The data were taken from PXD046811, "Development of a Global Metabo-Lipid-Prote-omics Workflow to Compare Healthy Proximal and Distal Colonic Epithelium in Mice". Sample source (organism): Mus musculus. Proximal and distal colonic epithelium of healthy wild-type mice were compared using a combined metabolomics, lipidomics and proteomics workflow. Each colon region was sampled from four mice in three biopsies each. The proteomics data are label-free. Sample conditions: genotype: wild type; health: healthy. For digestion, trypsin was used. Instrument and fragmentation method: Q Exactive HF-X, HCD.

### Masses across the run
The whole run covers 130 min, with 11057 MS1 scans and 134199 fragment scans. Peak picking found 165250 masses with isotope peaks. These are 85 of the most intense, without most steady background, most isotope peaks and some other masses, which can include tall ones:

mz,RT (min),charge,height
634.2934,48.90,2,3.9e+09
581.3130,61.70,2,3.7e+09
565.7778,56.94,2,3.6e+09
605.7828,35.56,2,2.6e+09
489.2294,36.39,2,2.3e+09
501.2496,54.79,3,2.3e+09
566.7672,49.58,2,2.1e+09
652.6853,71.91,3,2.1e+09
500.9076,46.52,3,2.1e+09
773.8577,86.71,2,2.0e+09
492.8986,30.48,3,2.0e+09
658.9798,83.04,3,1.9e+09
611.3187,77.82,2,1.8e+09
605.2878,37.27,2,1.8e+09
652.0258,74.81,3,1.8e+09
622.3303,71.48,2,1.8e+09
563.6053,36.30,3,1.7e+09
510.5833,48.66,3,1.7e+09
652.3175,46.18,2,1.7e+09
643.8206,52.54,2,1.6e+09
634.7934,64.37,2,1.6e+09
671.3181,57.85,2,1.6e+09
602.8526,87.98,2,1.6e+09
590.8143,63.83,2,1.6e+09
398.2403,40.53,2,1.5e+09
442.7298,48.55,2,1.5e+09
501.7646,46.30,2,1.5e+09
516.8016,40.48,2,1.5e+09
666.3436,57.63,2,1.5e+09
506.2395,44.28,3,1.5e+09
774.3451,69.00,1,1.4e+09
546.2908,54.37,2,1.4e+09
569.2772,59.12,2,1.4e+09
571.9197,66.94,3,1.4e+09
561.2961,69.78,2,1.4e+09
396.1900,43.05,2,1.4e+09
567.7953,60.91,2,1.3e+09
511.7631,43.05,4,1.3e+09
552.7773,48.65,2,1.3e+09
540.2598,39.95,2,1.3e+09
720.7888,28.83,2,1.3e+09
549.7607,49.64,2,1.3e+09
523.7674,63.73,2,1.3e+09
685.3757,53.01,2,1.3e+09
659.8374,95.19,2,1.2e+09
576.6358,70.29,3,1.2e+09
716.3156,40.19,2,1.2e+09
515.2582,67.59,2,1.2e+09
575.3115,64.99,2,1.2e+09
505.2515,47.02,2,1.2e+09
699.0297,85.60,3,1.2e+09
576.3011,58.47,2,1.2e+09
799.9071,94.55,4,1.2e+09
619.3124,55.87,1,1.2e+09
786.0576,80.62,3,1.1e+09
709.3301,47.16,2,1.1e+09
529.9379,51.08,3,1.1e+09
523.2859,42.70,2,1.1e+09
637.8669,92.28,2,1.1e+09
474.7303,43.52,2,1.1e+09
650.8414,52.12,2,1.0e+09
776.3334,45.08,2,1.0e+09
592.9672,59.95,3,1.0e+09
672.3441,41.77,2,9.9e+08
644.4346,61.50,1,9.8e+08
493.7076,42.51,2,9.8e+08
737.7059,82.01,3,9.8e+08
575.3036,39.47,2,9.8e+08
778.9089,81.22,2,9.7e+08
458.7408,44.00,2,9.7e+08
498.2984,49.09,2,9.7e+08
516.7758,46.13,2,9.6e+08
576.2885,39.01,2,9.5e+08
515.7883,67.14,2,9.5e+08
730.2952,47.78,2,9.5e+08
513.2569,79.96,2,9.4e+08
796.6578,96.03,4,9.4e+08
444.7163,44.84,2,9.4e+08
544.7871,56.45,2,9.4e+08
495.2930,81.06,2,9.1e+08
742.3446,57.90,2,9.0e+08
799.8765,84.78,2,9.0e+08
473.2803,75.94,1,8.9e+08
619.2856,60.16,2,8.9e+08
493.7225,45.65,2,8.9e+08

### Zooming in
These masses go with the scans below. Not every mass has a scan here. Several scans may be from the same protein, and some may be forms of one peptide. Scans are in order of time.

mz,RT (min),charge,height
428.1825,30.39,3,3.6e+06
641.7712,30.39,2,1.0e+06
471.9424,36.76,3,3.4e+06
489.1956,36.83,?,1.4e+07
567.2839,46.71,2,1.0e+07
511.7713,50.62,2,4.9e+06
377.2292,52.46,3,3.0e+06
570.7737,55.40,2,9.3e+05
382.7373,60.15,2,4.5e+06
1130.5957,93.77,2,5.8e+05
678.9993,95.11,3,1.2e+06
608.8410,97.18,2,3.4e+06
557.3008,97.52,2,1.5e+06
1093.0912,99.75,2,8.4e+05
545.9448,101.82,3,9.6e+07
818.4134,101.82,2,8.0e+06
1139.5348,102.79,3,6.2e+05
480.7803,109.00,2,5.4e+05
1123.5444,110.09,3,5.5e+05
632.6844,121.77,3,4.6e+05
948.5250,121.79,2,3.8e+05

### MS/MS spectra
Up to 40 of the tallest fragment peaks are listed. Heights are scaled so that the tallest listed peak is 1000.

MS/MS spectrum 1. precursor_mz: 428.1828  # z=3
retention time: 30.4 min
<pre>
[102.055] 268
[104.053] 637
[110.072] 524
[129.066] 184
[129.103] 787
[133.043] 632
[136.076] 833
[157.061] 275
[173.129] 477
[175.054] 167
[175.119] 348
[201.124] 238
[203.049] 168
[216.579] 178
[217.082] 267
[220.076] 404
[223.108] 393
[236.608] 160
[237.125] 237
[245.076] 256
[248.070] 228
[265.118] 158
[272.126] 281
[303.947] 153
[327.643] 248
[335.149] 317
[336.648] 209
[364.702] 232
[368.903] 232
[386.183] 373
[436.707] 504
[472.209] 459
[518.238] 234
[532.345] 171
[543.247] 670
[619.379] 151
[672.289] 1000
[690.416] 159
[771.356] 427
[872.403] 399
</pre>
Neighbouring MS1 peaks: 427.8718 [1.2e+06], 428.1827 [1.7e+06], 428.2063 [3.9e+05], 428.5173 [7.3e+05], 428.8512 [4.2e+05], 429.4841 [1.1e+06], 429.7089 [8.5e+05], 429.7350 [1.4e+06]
Fragment assignments:
ion	m/z
imm E	102.055
imm H	110.072
a1	133.043
imm Y	136.076
int TV-28	173.129
y1	175.119
int TV	201.124
a2	220.076
y3^2	236.608
int YT-28	237.125
b2	248.070
int YT	265.118
y4^2	272.126
y5-18^2	327.643
y2	335.149
y5^2	336.648
y6^2	386.183
y7^2	436.707
y3	472.209
y8^2	518.238
y4	543.247
y5	672.289
y6	771.356
y7	872.403
Peptide candidates: {"C[+57.0215]SYTVEAHC[+57.0215]R": "almost certain"}
From: Beta-2-glycoprotein 1 (Apoh, Q01339)

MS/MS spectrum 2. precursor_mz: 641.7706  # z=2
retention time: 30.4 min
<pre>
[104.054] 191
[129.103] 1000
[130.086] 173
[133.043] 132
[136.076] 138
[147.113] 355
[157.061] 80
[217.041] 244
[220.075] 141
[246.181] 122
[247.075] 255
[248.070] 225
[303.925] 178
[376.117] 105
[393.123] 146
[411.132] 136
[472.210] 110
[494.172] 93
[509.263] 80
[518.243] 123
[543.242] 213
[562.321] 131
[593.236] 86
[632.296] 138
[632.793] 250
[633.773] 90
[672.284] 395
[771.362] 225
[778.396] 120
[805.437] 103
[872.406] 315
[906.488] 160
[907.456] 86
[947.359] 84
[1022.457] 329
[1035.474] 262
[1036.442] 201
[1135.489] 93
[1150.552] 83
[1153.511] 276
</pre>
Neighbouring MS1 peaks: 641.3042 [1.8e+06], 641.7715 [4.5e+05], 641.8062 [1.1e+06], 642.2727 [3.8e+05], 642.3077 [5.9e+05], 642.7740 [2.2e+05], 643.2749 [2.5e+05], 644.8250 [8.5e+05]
Same neutral mass as scan 1, at another charge and at about the same time. Shared peaks include scan 1's b2, y3, y4, y5, y6, y7 and y8^2.
Fragment assignments:
ion	m/z
a1	133.043
imm Y	136.076
a2	220.075
b2	248.070
b3-18	393.123
b3	411.132
y3	472.210
b4-18	494.172
y8^2	518.243
y4	543.242
b5-18	593.236
y5	672.284
y6	771.362
y7	872.406
y8	1035.474
Peptide candidates: {"C[+57.0215]SYTVEAHC[+57.0215]R": "almost certain"}
From: Beta-2-glycoprotein 1 (Apoh, Q01339)
Further peaks fit a co-eluting peptide: KMDETDASSAVK [z=2] - y1 147.113, y2 246.181, y6 562.321, y8 778.396, b11 1135.489, y11 1153.511

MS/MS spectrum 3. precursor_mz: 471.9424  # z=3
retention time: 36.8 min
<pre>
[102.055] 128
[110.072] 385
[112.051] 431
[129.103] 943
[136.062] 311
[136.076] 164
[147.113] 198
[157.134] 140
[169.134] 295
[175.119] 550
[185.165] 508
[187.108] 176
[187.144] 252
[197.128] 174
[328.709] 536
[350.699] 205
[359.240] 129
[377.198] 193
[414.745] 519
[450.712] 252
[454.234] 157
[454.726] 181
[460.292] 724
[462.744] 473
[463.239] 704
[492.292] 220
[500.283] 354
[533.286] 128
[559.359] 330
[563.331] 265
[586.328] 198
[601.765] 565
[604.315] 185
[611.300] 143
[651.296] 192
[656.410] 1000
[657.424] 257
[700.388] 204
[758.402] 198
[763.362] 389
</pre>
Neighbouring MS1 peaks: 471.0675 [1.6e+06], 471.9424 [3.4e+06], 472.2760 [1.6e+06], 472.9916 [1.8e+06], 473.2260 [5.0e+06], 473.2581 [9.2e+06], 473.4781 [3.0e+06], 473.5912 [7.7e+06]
Fragment assignments:
ion	m/z
imm E	102.055
b2^2	129.103
y1	175.119
y6^2	328.709
y3	359.240
y8^2	414.745
y4	460.292
y5	559.359
b5	586.328
y6	656.410
b7	758.402
Peptide candidates: {"KKAEEATPVTALR": "almost certain"}
From: Band 4.1-like protein 3 (Epb41l3, Q9WV92)

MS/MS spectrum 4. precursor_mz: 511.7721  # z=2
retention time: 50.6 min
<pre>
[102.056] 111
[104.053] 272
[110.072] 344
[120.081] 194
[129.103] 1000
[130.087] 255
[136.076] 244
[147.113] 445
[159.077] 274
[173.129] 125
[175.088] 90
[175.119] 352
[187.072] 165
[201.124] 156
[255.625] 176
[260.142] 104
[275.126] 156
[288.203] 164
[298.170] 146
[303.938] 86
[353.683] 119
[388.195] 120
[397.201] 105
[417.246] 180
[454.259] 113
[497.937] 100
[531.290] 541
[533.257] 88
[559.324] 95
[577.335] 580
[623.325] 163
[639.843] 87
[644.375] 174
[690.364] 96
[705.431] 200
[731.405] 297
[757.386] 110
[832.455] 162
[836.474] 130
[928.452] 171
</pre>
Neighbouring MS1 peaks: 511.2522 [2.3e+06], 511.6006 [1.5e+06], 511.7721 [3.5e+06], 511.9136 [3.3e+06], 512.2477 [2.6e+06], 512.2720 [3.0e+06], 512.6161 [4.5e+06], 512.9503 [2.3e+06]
Fragment assignments:
ion	m/z
imm M	104.053
imm F	120.081
y1-18	129.103
y1-17	130.087
y1	147.113
a2	159.077
b2	187.072
y8^2	454.259
y5-18	559.324
y5	577.335
y6	705.431
y7	836.474
Peptide candidates: {"DAMKPFSVK": "almost certain"}
From: Cysteine--tRNA ligase, cytoplasmic (Cars1, Q9ER72)

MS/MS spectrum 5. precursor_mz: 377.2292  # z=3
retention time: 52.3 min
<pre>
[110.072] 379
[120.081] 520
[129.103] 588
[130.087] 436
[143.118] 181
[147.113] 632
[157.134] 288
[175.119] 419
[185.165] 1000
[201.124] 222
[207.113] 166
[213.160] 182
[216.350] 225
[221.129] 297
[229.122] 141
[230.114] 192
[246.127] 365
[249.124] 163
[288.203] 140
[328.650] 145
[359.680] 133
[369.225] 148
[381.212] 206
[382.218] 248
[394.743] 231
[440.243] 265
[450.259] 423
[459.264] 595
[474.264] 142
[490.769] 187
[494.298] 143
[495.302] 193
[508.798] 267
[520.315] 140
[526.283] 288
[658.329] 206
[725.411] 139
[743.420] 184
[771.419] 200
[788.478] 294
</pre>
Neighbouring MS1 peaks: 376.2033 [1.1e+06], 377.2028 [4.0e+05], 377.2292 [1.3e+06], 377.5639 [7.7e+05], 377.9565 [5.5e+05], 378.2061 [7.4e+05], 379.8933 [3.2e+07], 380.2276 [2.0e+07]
Fragment assignments:
ion	m/z
imm F	120.081
y1-18	129.103
y1-17	130.087
y1	147.113
a2	185.165
b2	213.160
int AGRP	382.218
y7^2	394.743
y8-18^2	450.259
y8^2	459.264
y9^2	508.798
y7	788.478
Peptide candidates: {"LVEAGRPFIK": "highly likely"}
From: Short/branched chain specific acyl-CoA dehydrogenase, mitochondrial (Acadsb, Q9DBL1)

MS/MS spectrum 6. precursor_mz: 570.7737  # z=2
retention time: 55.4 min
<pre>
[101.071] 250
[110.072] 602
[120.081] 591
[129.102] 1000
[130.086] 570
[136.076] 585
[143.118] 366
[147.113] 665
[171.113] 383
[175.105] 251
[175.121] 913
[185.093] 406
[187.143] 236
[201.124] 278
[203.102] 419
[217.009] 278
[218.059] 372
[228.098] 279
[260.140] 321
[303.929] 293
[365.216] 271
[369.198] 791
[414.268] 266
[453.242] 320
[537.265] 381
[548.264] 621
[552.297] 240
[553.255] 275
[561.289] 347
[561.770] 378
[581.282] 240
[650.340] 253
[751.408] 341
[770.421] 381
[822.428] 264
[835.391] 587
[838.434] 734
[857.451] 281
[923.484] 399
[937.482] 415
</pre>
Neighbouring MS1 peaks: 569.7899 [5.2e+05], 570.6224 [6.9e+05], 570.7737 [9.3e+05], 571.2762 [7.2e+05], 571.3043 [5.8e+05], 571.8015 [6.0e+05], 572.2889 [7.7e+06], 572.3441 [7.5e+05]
Fragment assignments:
ion	m/z
imm F	120.081
y1-18	129.102
y1-17	130.086
y1	147.113
y2-17	201.124
b2	218.059
y3	365.216
y9-18^2	453.242
y5	537.265
prec-18^2	561.770
y6	650.340
y7	751.408
y8	822.428
y9	923.484
Peptide candidates: {"GC[+57.0215]TATLGN[+0.9840]FAK": "almost certain"}
From: Small ribosomal subunit protein uS5 (Rps2, P25444)

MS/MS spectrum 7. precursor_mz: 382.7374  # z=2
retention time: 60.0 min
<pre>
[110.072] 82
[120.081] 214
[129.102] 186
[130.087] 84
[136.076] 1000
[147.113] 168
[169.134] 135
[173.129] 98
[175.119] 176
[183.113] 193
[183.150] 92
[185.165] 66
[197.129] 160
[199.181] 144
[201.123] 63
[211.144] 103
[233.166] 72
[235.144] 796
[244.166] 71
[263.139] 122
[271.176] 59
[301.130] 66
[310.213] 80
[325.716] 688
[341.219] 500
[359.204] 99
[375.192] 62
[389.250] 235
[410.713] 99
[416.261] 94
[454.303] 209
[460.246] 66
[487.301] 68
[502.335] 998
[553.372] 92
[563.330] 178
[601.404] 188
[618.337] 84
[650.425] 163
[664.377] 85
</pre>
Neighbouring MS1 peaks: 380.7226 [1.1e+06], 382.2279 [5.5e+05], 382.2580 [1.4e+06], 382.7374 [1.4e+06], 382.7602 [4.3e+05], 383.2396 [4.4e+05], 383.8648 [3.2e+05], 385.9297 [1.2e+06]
Fragment assignments:
ion	m/z
y1-18	129.102
y1-17	130.087
y1	147.113
a2	169.134
b2	197.129
y2	244.166
y3	341.219
y4	454.303
Peptide candidates: {"VPNLPPK": "highly likely"}
From: Thrombospondin-type laminin G domain and EAR repeat-containing protein (Tspear, J3S6Y1)

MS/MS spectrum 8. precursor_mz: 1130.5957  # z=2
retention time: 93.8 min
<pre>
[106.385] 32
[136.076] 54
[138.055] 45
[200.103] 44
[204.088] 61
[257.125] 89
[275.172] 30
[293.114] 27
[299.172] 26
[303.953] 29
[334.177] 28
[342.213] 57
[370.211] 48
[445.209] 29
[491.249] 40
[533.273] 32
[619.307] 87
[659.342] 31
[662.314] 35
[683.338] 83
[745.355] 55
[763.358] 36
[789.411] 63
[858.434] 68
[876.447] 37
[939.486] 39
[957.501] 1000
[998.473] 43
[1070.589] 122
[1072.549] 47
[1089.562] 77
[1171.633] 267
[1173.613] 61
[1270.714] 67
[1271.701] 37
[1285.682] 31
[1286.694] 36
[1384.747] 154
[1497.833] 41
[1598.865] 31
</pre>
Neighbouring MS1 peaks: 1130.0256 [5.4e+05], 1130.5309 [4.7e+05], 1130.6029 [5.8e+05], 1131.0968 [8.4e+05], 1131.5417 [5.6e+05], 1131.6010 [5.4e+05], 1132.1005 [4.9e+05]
Fragment assignments:
ion	m/z
imm Y	136.076
b2	200.103
b3	257.125
y2	275.172
int YE	293.114
int QGL	299.172
int GLY	334.177
a4	342.213
b4	370.211
y4	491.249
b5	533.273
y5	619.307
b6	662.314
b7-18	745.355
b7	763.358
y7	789.411
b8-18	858.434
b8	876.447
y9-18	939.486
y9	957.501
y10	1070.589
b10	1089.562
y11	1171.633
y12	1270.714
b12-18	1285.682
b12-18+i	1286.694
y13	1384.747
y14	1497.833
y15	1598.865
Peptide candidates: {"AQGLYETINVTIPAGIQTDQK": "almost certain"}
From: DnaJ homolog subfamily A member 3, mitochondrial (Dnaja3, Q99M87)

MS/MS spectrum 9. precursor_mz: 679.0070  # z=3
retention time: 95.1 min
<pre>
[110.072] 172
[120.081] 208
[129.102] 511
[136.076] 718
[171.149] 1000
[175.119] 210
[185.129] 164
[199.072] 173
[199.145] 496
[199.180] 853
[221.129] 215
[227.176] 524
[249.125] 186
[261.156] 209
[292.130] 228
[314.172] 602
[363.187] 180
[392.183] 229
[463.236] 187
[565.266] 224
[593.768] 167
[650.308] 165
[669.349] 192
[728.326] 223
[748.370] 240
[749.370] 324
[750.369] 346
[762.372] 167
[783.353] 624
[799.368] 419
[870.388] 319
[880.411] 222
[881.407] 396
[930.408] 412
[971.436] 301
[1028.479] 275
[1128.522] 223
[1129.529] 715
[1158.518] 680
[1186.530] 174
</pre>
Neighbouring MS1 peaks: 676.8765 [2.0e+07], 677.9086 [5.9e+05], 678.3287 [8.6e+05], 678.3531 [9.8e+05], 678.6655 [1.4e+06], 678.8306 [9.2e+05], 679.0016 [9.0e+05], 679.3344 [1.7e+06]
Fragment assignments:
ion	m/z
imm H	110.072
imm F	120.081
y1-18	129.102
b8^2	463.236
Peptide candidates: {"QDRFAGLHFFNPVPMMK": "about even"}
From: Hydroxyacyl-coenzyme A dehydrogenase, mitochondrial (Hadh, Q61425), if the peptide is right
Further peaks fit a co-eluting peptide: VVDLMAYMASKE [z=2] - b2 199.145, b3 314.172, y3 363.187, y5 565.266, y6 728.326, y7 799.368, y8 930.408, y10 1158.518

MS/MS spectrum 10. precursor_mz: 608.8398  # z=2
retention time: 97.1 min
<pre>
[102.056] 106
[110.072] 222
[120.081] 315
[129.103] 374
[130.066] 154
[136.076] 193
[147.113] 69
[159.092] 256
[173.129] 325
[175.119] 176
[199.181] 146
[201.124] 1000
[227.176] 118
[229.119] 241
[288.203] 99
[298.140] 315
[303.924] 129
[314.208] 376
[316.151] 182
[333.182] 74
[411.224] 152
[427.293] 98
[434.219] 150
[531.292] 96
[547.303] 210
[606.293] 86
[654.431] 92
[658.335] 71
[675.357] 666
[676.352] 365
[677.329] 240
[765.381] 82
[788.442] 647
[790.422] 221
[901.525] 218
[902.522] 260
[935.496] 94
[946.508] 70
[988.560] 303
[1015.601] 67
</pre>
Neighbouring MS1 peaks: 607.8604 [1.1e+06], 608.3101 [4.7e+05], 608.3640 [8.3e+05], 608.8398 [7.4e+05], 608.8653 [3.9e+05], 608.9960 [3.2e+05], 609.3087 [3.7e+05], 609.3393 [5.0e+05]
Fragment assignments:
ion	m/z
y1	175.119
int LL-28	199.181
a2	201.124
int LL	227.176
b2	229.119
b3-18	298.140
int LSL	314.208
b3	316.151
b4-18	411.224
int LSLL	427.293
y3	434.219
y4	547.303
y5-17	658.335
y5	675.357
y6	788.442
y7	901.525
y8	988.560
Peptide candidates: {"DLSLLQIQMR": "almost certain"}
From: N-alpha-acetyltransferase 15, NatA auxiliary subunit (Naa15, Q80UM3) (or a close relative)

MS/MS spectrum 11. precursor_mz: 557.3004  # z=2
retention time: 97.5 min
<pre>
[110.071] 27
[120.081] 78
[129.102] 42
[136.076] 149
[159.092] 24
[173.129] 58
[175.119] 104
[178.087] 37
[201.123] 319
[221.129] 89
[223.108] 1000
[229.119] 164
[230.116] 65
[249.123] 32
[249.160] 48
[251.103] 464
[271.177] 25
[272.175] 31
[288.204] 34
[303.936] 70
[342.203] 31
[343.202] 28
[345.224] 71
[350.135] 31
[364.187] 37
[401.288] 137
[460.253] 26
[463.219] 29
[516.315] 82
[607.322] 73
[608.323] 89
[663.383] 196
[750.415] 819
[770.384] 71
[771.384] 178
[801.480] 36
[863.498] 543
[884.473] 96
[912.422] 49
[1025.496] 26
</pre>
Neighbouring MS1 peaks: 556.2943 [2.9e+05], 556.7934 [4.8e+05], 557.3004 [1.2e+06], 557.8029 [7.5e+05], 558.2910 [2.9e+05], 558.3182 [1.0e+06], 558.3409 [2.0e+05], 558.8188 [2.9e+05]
Fragment assignments:
ion	m/z
imm F	120.081
imm Y	136.076
int IS-28	173.129
y1	175.119
int IS	201.123
a2	223.108
int DI	229.119
b2	251.103
y2-17	271.177
y2	288.204
int DIL	342.203
int SFD	350.135
b3	364.187
y3	401.288
int ISFD	463.219
y4	516.315
y5	663.383
y6	750.415
y7	863.498
Peptide candidates: {"SYISFDILR": "almost certain"}
From: Cysteine--tRNA ligase, cytoplasmic (Cars1, Q9ER72)

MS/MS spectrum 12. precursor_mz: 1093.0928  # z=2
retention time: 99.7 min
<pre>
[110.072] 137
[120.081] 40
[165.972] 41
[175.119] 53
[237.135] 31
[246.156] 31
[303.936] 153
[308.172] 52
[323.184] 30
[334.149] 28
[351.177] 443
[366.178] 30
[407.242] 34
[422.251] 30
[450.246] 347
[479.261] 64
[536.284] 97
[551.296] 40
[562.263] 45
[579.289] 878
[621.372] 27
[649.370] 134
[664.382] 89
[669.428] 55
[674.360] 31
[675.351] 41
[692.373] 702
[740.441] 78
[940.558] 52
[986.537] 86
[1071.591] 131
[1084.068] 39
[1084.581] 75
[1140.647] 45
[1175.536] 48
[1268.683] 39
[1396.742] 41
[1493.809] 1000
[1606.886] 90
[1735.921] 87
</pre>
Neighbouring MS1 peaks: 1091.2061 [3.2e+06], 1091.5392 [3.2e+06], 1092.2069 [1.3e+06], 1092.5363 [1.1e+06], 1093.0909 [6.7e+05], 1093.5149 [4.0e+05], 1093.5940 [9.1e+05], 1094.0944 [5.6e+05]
Fragment assignments:
ion	m/z
imm H	110.072
y1	175.119
int HV	237.135
y2	246.156
a3	323.184
b3	351.177
int HVE	366.178
a4	422.251
b4	450.246
int IHVE	479.261
a5	551.296
b5	579.289
a6	664.382
b6-18	674.360
b6	692.373
y7	740.441
y9	940.558
y19^2	986.537
prec-17^2	1084.581
y11	1140.647
y14	1396.742
y15	1493.809
y16	1606.886
y17	1735.921
Peptide candidates: {"[+43.0058]-GIHVEIPGAQAESLGPLQVAR": "highly likely"}
From: Electron transfer flavoprotein subunit beta (Etfb, Q9DCW4)

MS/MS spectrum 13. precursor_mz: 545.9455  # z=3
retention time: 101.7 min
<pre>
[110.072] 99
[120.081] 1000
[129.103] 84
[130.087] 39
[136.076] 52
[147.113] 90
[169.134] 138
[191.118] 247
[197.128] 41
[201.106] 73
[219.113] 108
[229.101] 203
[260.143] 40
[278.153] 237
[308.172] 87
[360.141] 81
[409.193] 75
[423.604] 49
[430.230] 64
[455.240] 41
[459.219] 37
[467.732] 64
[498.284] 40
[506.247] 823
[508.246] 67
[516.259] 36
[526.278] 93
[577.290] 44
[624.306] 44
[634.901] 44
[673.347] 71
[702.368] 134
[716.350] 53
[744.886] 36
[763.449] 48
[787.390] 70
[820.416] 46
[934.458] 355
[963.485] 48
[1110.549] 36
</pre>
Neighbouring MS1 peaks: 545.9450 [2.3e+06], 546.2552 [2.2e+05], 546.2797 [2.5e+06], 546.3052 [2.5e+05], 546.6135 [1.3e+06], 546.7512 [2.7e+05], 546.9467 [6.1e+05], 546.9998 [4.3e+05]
Fragment assignments:
ion	m/z
imm H	110.072
imm F	120.081
y1-18	129.103
y1-17	130.087
y1	147.113
int PV-28	169.134
a2	191.118
int PV	197.128
int PM-28	201.106
b2	219.113
int PM	229.101
y2-18	260.143
y2	278.153
int GLH	308.172
int PMM	360.141
y3	409.193
int GLHF	455.240
b8-17^2	459.219
b8^2	467.732
a5	498.284
y4	506.247
b9^2	516.259
b5	526.278
y10^2	624.306
b6	673.347
y6	702.368
y13^2	744.886
b7	820.416
b8	934.458
y8	963.485
y9	1110.549
Peptide candidates: {"FAGLHFFNPVPMMK": "almost certain"}
From: Hydroxyacyl-coenzyme A dehydrogenase, mitochondrial (Hadh, Q61425)

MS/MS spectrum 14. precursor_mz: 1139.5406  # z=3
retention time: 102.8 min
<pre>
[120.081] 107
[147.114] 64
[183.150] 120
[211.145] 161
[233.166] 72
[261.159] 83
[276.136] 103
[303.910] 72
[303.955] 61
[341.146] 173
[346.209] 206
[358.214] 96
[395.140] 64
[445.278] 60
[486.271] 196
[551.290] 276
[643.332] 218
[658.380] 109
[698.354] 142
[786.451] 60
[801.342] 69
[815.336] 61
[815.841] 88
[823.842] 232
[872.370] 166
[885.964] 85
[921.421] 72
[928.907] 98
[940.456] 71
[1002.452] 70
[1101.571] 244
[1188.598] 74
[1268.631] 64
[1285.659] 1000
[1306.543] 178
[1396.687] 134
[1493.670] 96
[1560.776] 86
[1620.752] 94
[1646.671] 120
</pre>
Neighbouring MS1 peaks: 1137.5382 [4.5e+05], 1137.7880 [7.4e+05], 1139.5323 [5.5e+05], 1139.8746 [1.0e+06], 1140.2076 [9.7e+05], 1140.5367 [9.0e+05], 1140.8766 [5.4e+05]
Fragment assignments:
ion	m/z
imm F	120.081
y1	147.114
int PL-28	183.150
int PL	211.145
a2	233.166
b2	261.159
int FQ	276.136
int PEN	341.146
y3	346.209
int PLF	358.214
y4	445.278
int PLFQ	486.271
y10^2	551.290
y12^2	643.332
y13-18^2	698.354
y7	786.451
b13-17^2	815.336
b13-17^2+i	815.841
b13^2	823.842
b14^2	872.370
y16^2	885.964
b15^2	928.907
b16^2	1002.452
y10	1101.571
y11	1188.598
y12-17	1268.631
y12	1285.659
b10	1306.543
y13-17	1396.687
y14	1560.776
b13	1646.671
Peptide candidates: {"FILDGW[+31.9898]HEM[+15.9949]EPENPLFQPSPSMNNLVAQK": "less likely"}
From: Hydroxyacyl-coenzyme A dehydrogenase, mitochondrial (Hadh, Q61425), if the peptide is right

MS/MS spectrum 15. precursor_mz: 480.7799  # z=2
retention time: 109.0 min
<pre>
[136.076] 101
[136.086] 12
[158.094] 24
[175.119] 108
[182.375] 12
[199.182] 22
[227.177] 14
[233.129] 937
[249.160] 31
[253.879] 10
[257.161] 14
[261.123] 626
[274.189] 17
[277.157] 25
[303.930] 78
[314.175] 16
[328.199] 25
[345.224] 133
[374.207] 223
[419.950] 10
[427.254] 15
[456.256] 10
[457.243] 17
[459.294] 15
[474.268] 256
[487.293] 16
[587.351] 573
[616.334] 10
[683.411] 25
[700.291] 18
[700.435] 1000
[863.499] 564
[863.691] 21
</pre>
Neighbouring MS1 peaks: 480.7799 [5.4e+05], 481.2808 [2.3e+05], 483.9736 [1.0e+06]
Fragment assignments:
ion	m/z
imm Y	136.076
y1-17	158.094
y1	175.119
int LI-28	199.182
int LI	227.177
a2	233.129
int YL-28	249.160
y2-17	257.161
b2	261.123
y2	274.189
int YL	277.157
y3-17	328.199
y3	345.224
b3	374.207
int LIEA	427.254
y4-18	456.256
y4-17	457.243
a4	459.294
y4	474.268
b4	487.293
y5	587.351
b5	616.334
y6-17	683.411
y6	700.435
y7	863.499
Peptide candidates: {"PYLIEAVR": "almost certain"}
From: Hydroxyacyl-coenzyme A dehydrogenase, mitochondrial (Hadh, Q61425)

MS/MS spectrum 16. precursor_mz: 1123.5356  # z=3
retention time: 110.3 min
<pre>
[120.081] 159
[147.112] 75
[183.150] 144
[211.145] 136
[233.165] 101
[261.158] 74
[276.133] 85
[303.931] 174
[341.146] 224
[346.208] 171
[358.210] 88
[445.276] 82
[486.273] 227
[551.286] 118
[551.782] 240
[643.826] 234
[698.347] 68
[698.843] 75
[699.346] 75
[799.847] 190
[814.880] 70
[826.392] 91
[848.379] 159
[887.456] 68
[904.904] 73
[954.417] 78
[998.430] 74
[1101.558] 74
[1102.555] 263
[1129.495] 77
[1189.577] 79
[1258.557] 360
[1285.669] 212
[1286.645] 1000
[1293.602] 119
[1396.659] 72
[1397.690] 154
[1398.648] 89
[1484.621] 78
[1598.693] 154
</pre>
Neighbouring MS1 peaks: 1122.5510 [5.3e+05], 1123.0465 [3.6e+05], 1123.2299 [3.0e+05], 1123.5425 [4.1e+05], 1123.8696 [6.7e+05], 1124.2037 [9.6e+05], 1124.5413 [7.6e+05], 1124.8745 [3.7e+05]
Fragment assignments:
ion	m/z
imm F	120.081
y1	147.112
a2	233.165
b2	261.158
int PEN	341.146
y3	346.208
int PLF	358.210
y4	445.276
int PLFQ	486.273
y10^2	551.286
y13-18^2	698.347
y13-17^2	698.843
y13-17^2+i	699.346
b13^2	799.847
b14^2	848.379
b15^2	904.904
y10	1101.558
b9	1129.495
b10	1258.557
y12	1285.669
b13	1598.693
Peptide candidates: {"FILDGWHEMEPENPLFQPSPSMNNLVAQK": "highly likely"}
From: Hydroxyacyl-coenzyme A dehydrogenase, mitochondrial (Hadh, Q61425)

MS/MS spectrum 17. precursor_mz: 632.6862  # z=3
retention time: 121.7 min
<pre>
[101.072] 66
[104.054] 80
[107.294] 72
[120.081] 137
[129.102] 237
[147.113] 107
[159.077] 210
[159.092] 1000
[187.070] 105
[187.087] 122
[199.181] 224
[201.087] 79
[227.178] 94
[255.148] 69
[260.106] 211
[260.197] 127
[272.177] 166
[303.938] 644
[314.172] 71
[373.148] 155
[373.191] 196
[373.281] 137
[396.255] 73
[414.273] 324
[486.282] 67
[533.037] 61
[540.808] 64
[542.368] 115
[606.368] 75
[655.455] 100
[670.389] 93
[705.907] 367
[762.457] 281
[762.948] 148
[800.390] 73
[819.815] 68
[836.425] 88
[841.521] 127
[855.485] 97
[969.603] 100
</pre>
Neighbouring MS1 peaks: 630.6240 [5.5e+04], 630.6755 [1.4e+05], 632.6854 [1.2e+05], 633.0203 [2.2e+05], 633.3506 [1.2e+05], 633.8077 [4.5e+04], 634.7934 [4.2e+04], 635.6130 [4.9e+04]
Fragment assignments:
ion	m/z
imm Q	101.072
y1-18	129.102
y1	147.113
a2	159.077
imm W	159.092
b2	187.070
int AE	201.087
y2	260.197
int LAE	314.172
b3	373.148
y4	414.273
y9-17^2	540.808
y5	542.368
y6	655.455
y11^2	670.389
y12^2	705.907
y13^2	762.457
y7	841.521
y14^2	855.485
y8	969.603
Peptide candidates: {"DAWLAELQQWLKPGLK": "almost certain"}
From: Monocyte differentiation antigen CD14 (Cd14, P10810)

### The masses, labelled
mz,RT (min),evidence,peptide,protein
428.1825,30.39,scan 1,C[+57.0215]SYTVEAHC[+57.0215]R,Apoh
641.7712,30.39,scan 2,C[+57.0215]SYTVEAHC[+57.0215]R,Apoh
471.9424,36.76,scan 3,KKAEEATPVTALR,Epb41l3
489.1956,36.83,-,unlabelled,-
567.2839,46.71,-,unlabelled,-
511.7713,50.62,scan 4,DAMKPFSVK,Cars1
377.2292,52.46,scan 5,LVEAGRPFIK,Acadsb
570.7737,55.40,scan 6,GC[+57.0215]TATLGN[+0.9840]FAK,Rps2
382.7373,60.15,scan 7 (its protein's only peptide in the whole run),VPNLPPK,Tspear (rests on one peptide)
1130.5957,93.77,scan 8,AQGLYETINVTIPAGIQTDQK,Dnaja3
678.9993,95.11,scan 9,QDRFAGLHFFNPVPMMK (uncertain),"Hadh, if the peptide is right"
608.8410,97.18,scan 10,DLSLLQIQMR,Naa15 (or a close relative)
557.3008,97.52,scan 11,SYISFDILR,Cars1
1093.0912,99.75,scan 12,[+43.0058]-GIHVEIPGAQAESLGPLQVAR,Etfb
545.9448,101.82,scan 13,FAGLHFFNPVPMMK,Hadh
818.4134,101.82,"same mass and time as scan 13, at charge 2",FAGLHFFNPVPMMK,Hadh
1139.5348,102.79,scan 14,FILDGW[+31.9898]HEM[+15.9949]EPENPLFQPSPSMNNLVAQK (only a guess),"Hadh, if the peptide is right"
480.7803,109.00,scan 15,PYLIEAVR,Hadh
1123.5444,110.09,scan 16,FILDGWHEMEPENPLFQPSPSMNNLVAQK,Hadh
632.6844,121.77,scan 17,DAWLAELQQWLKPGLK,Cd14
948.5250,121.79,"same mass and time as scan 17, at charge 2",DAWLAELQQWLKPGLK,Cd14

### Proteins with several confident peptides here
- Scans 4 and 11: 2 peptides of Cysteine--tRNA ligase, cytoplasmic (Cars1, Q9ER72). These scans cover residues 153-161 and 214-222 of its 831 residues.
- Scans 13, 15 and 16: 3 peptides of Hydroxyacyl-coenzyme A dehydrogenase, mitochondrial (Hadh, Q61425). These scans cover residues 166-179, 225-232 and 272-300 of its 314 residues. Scans 9 and 14 may belong here too.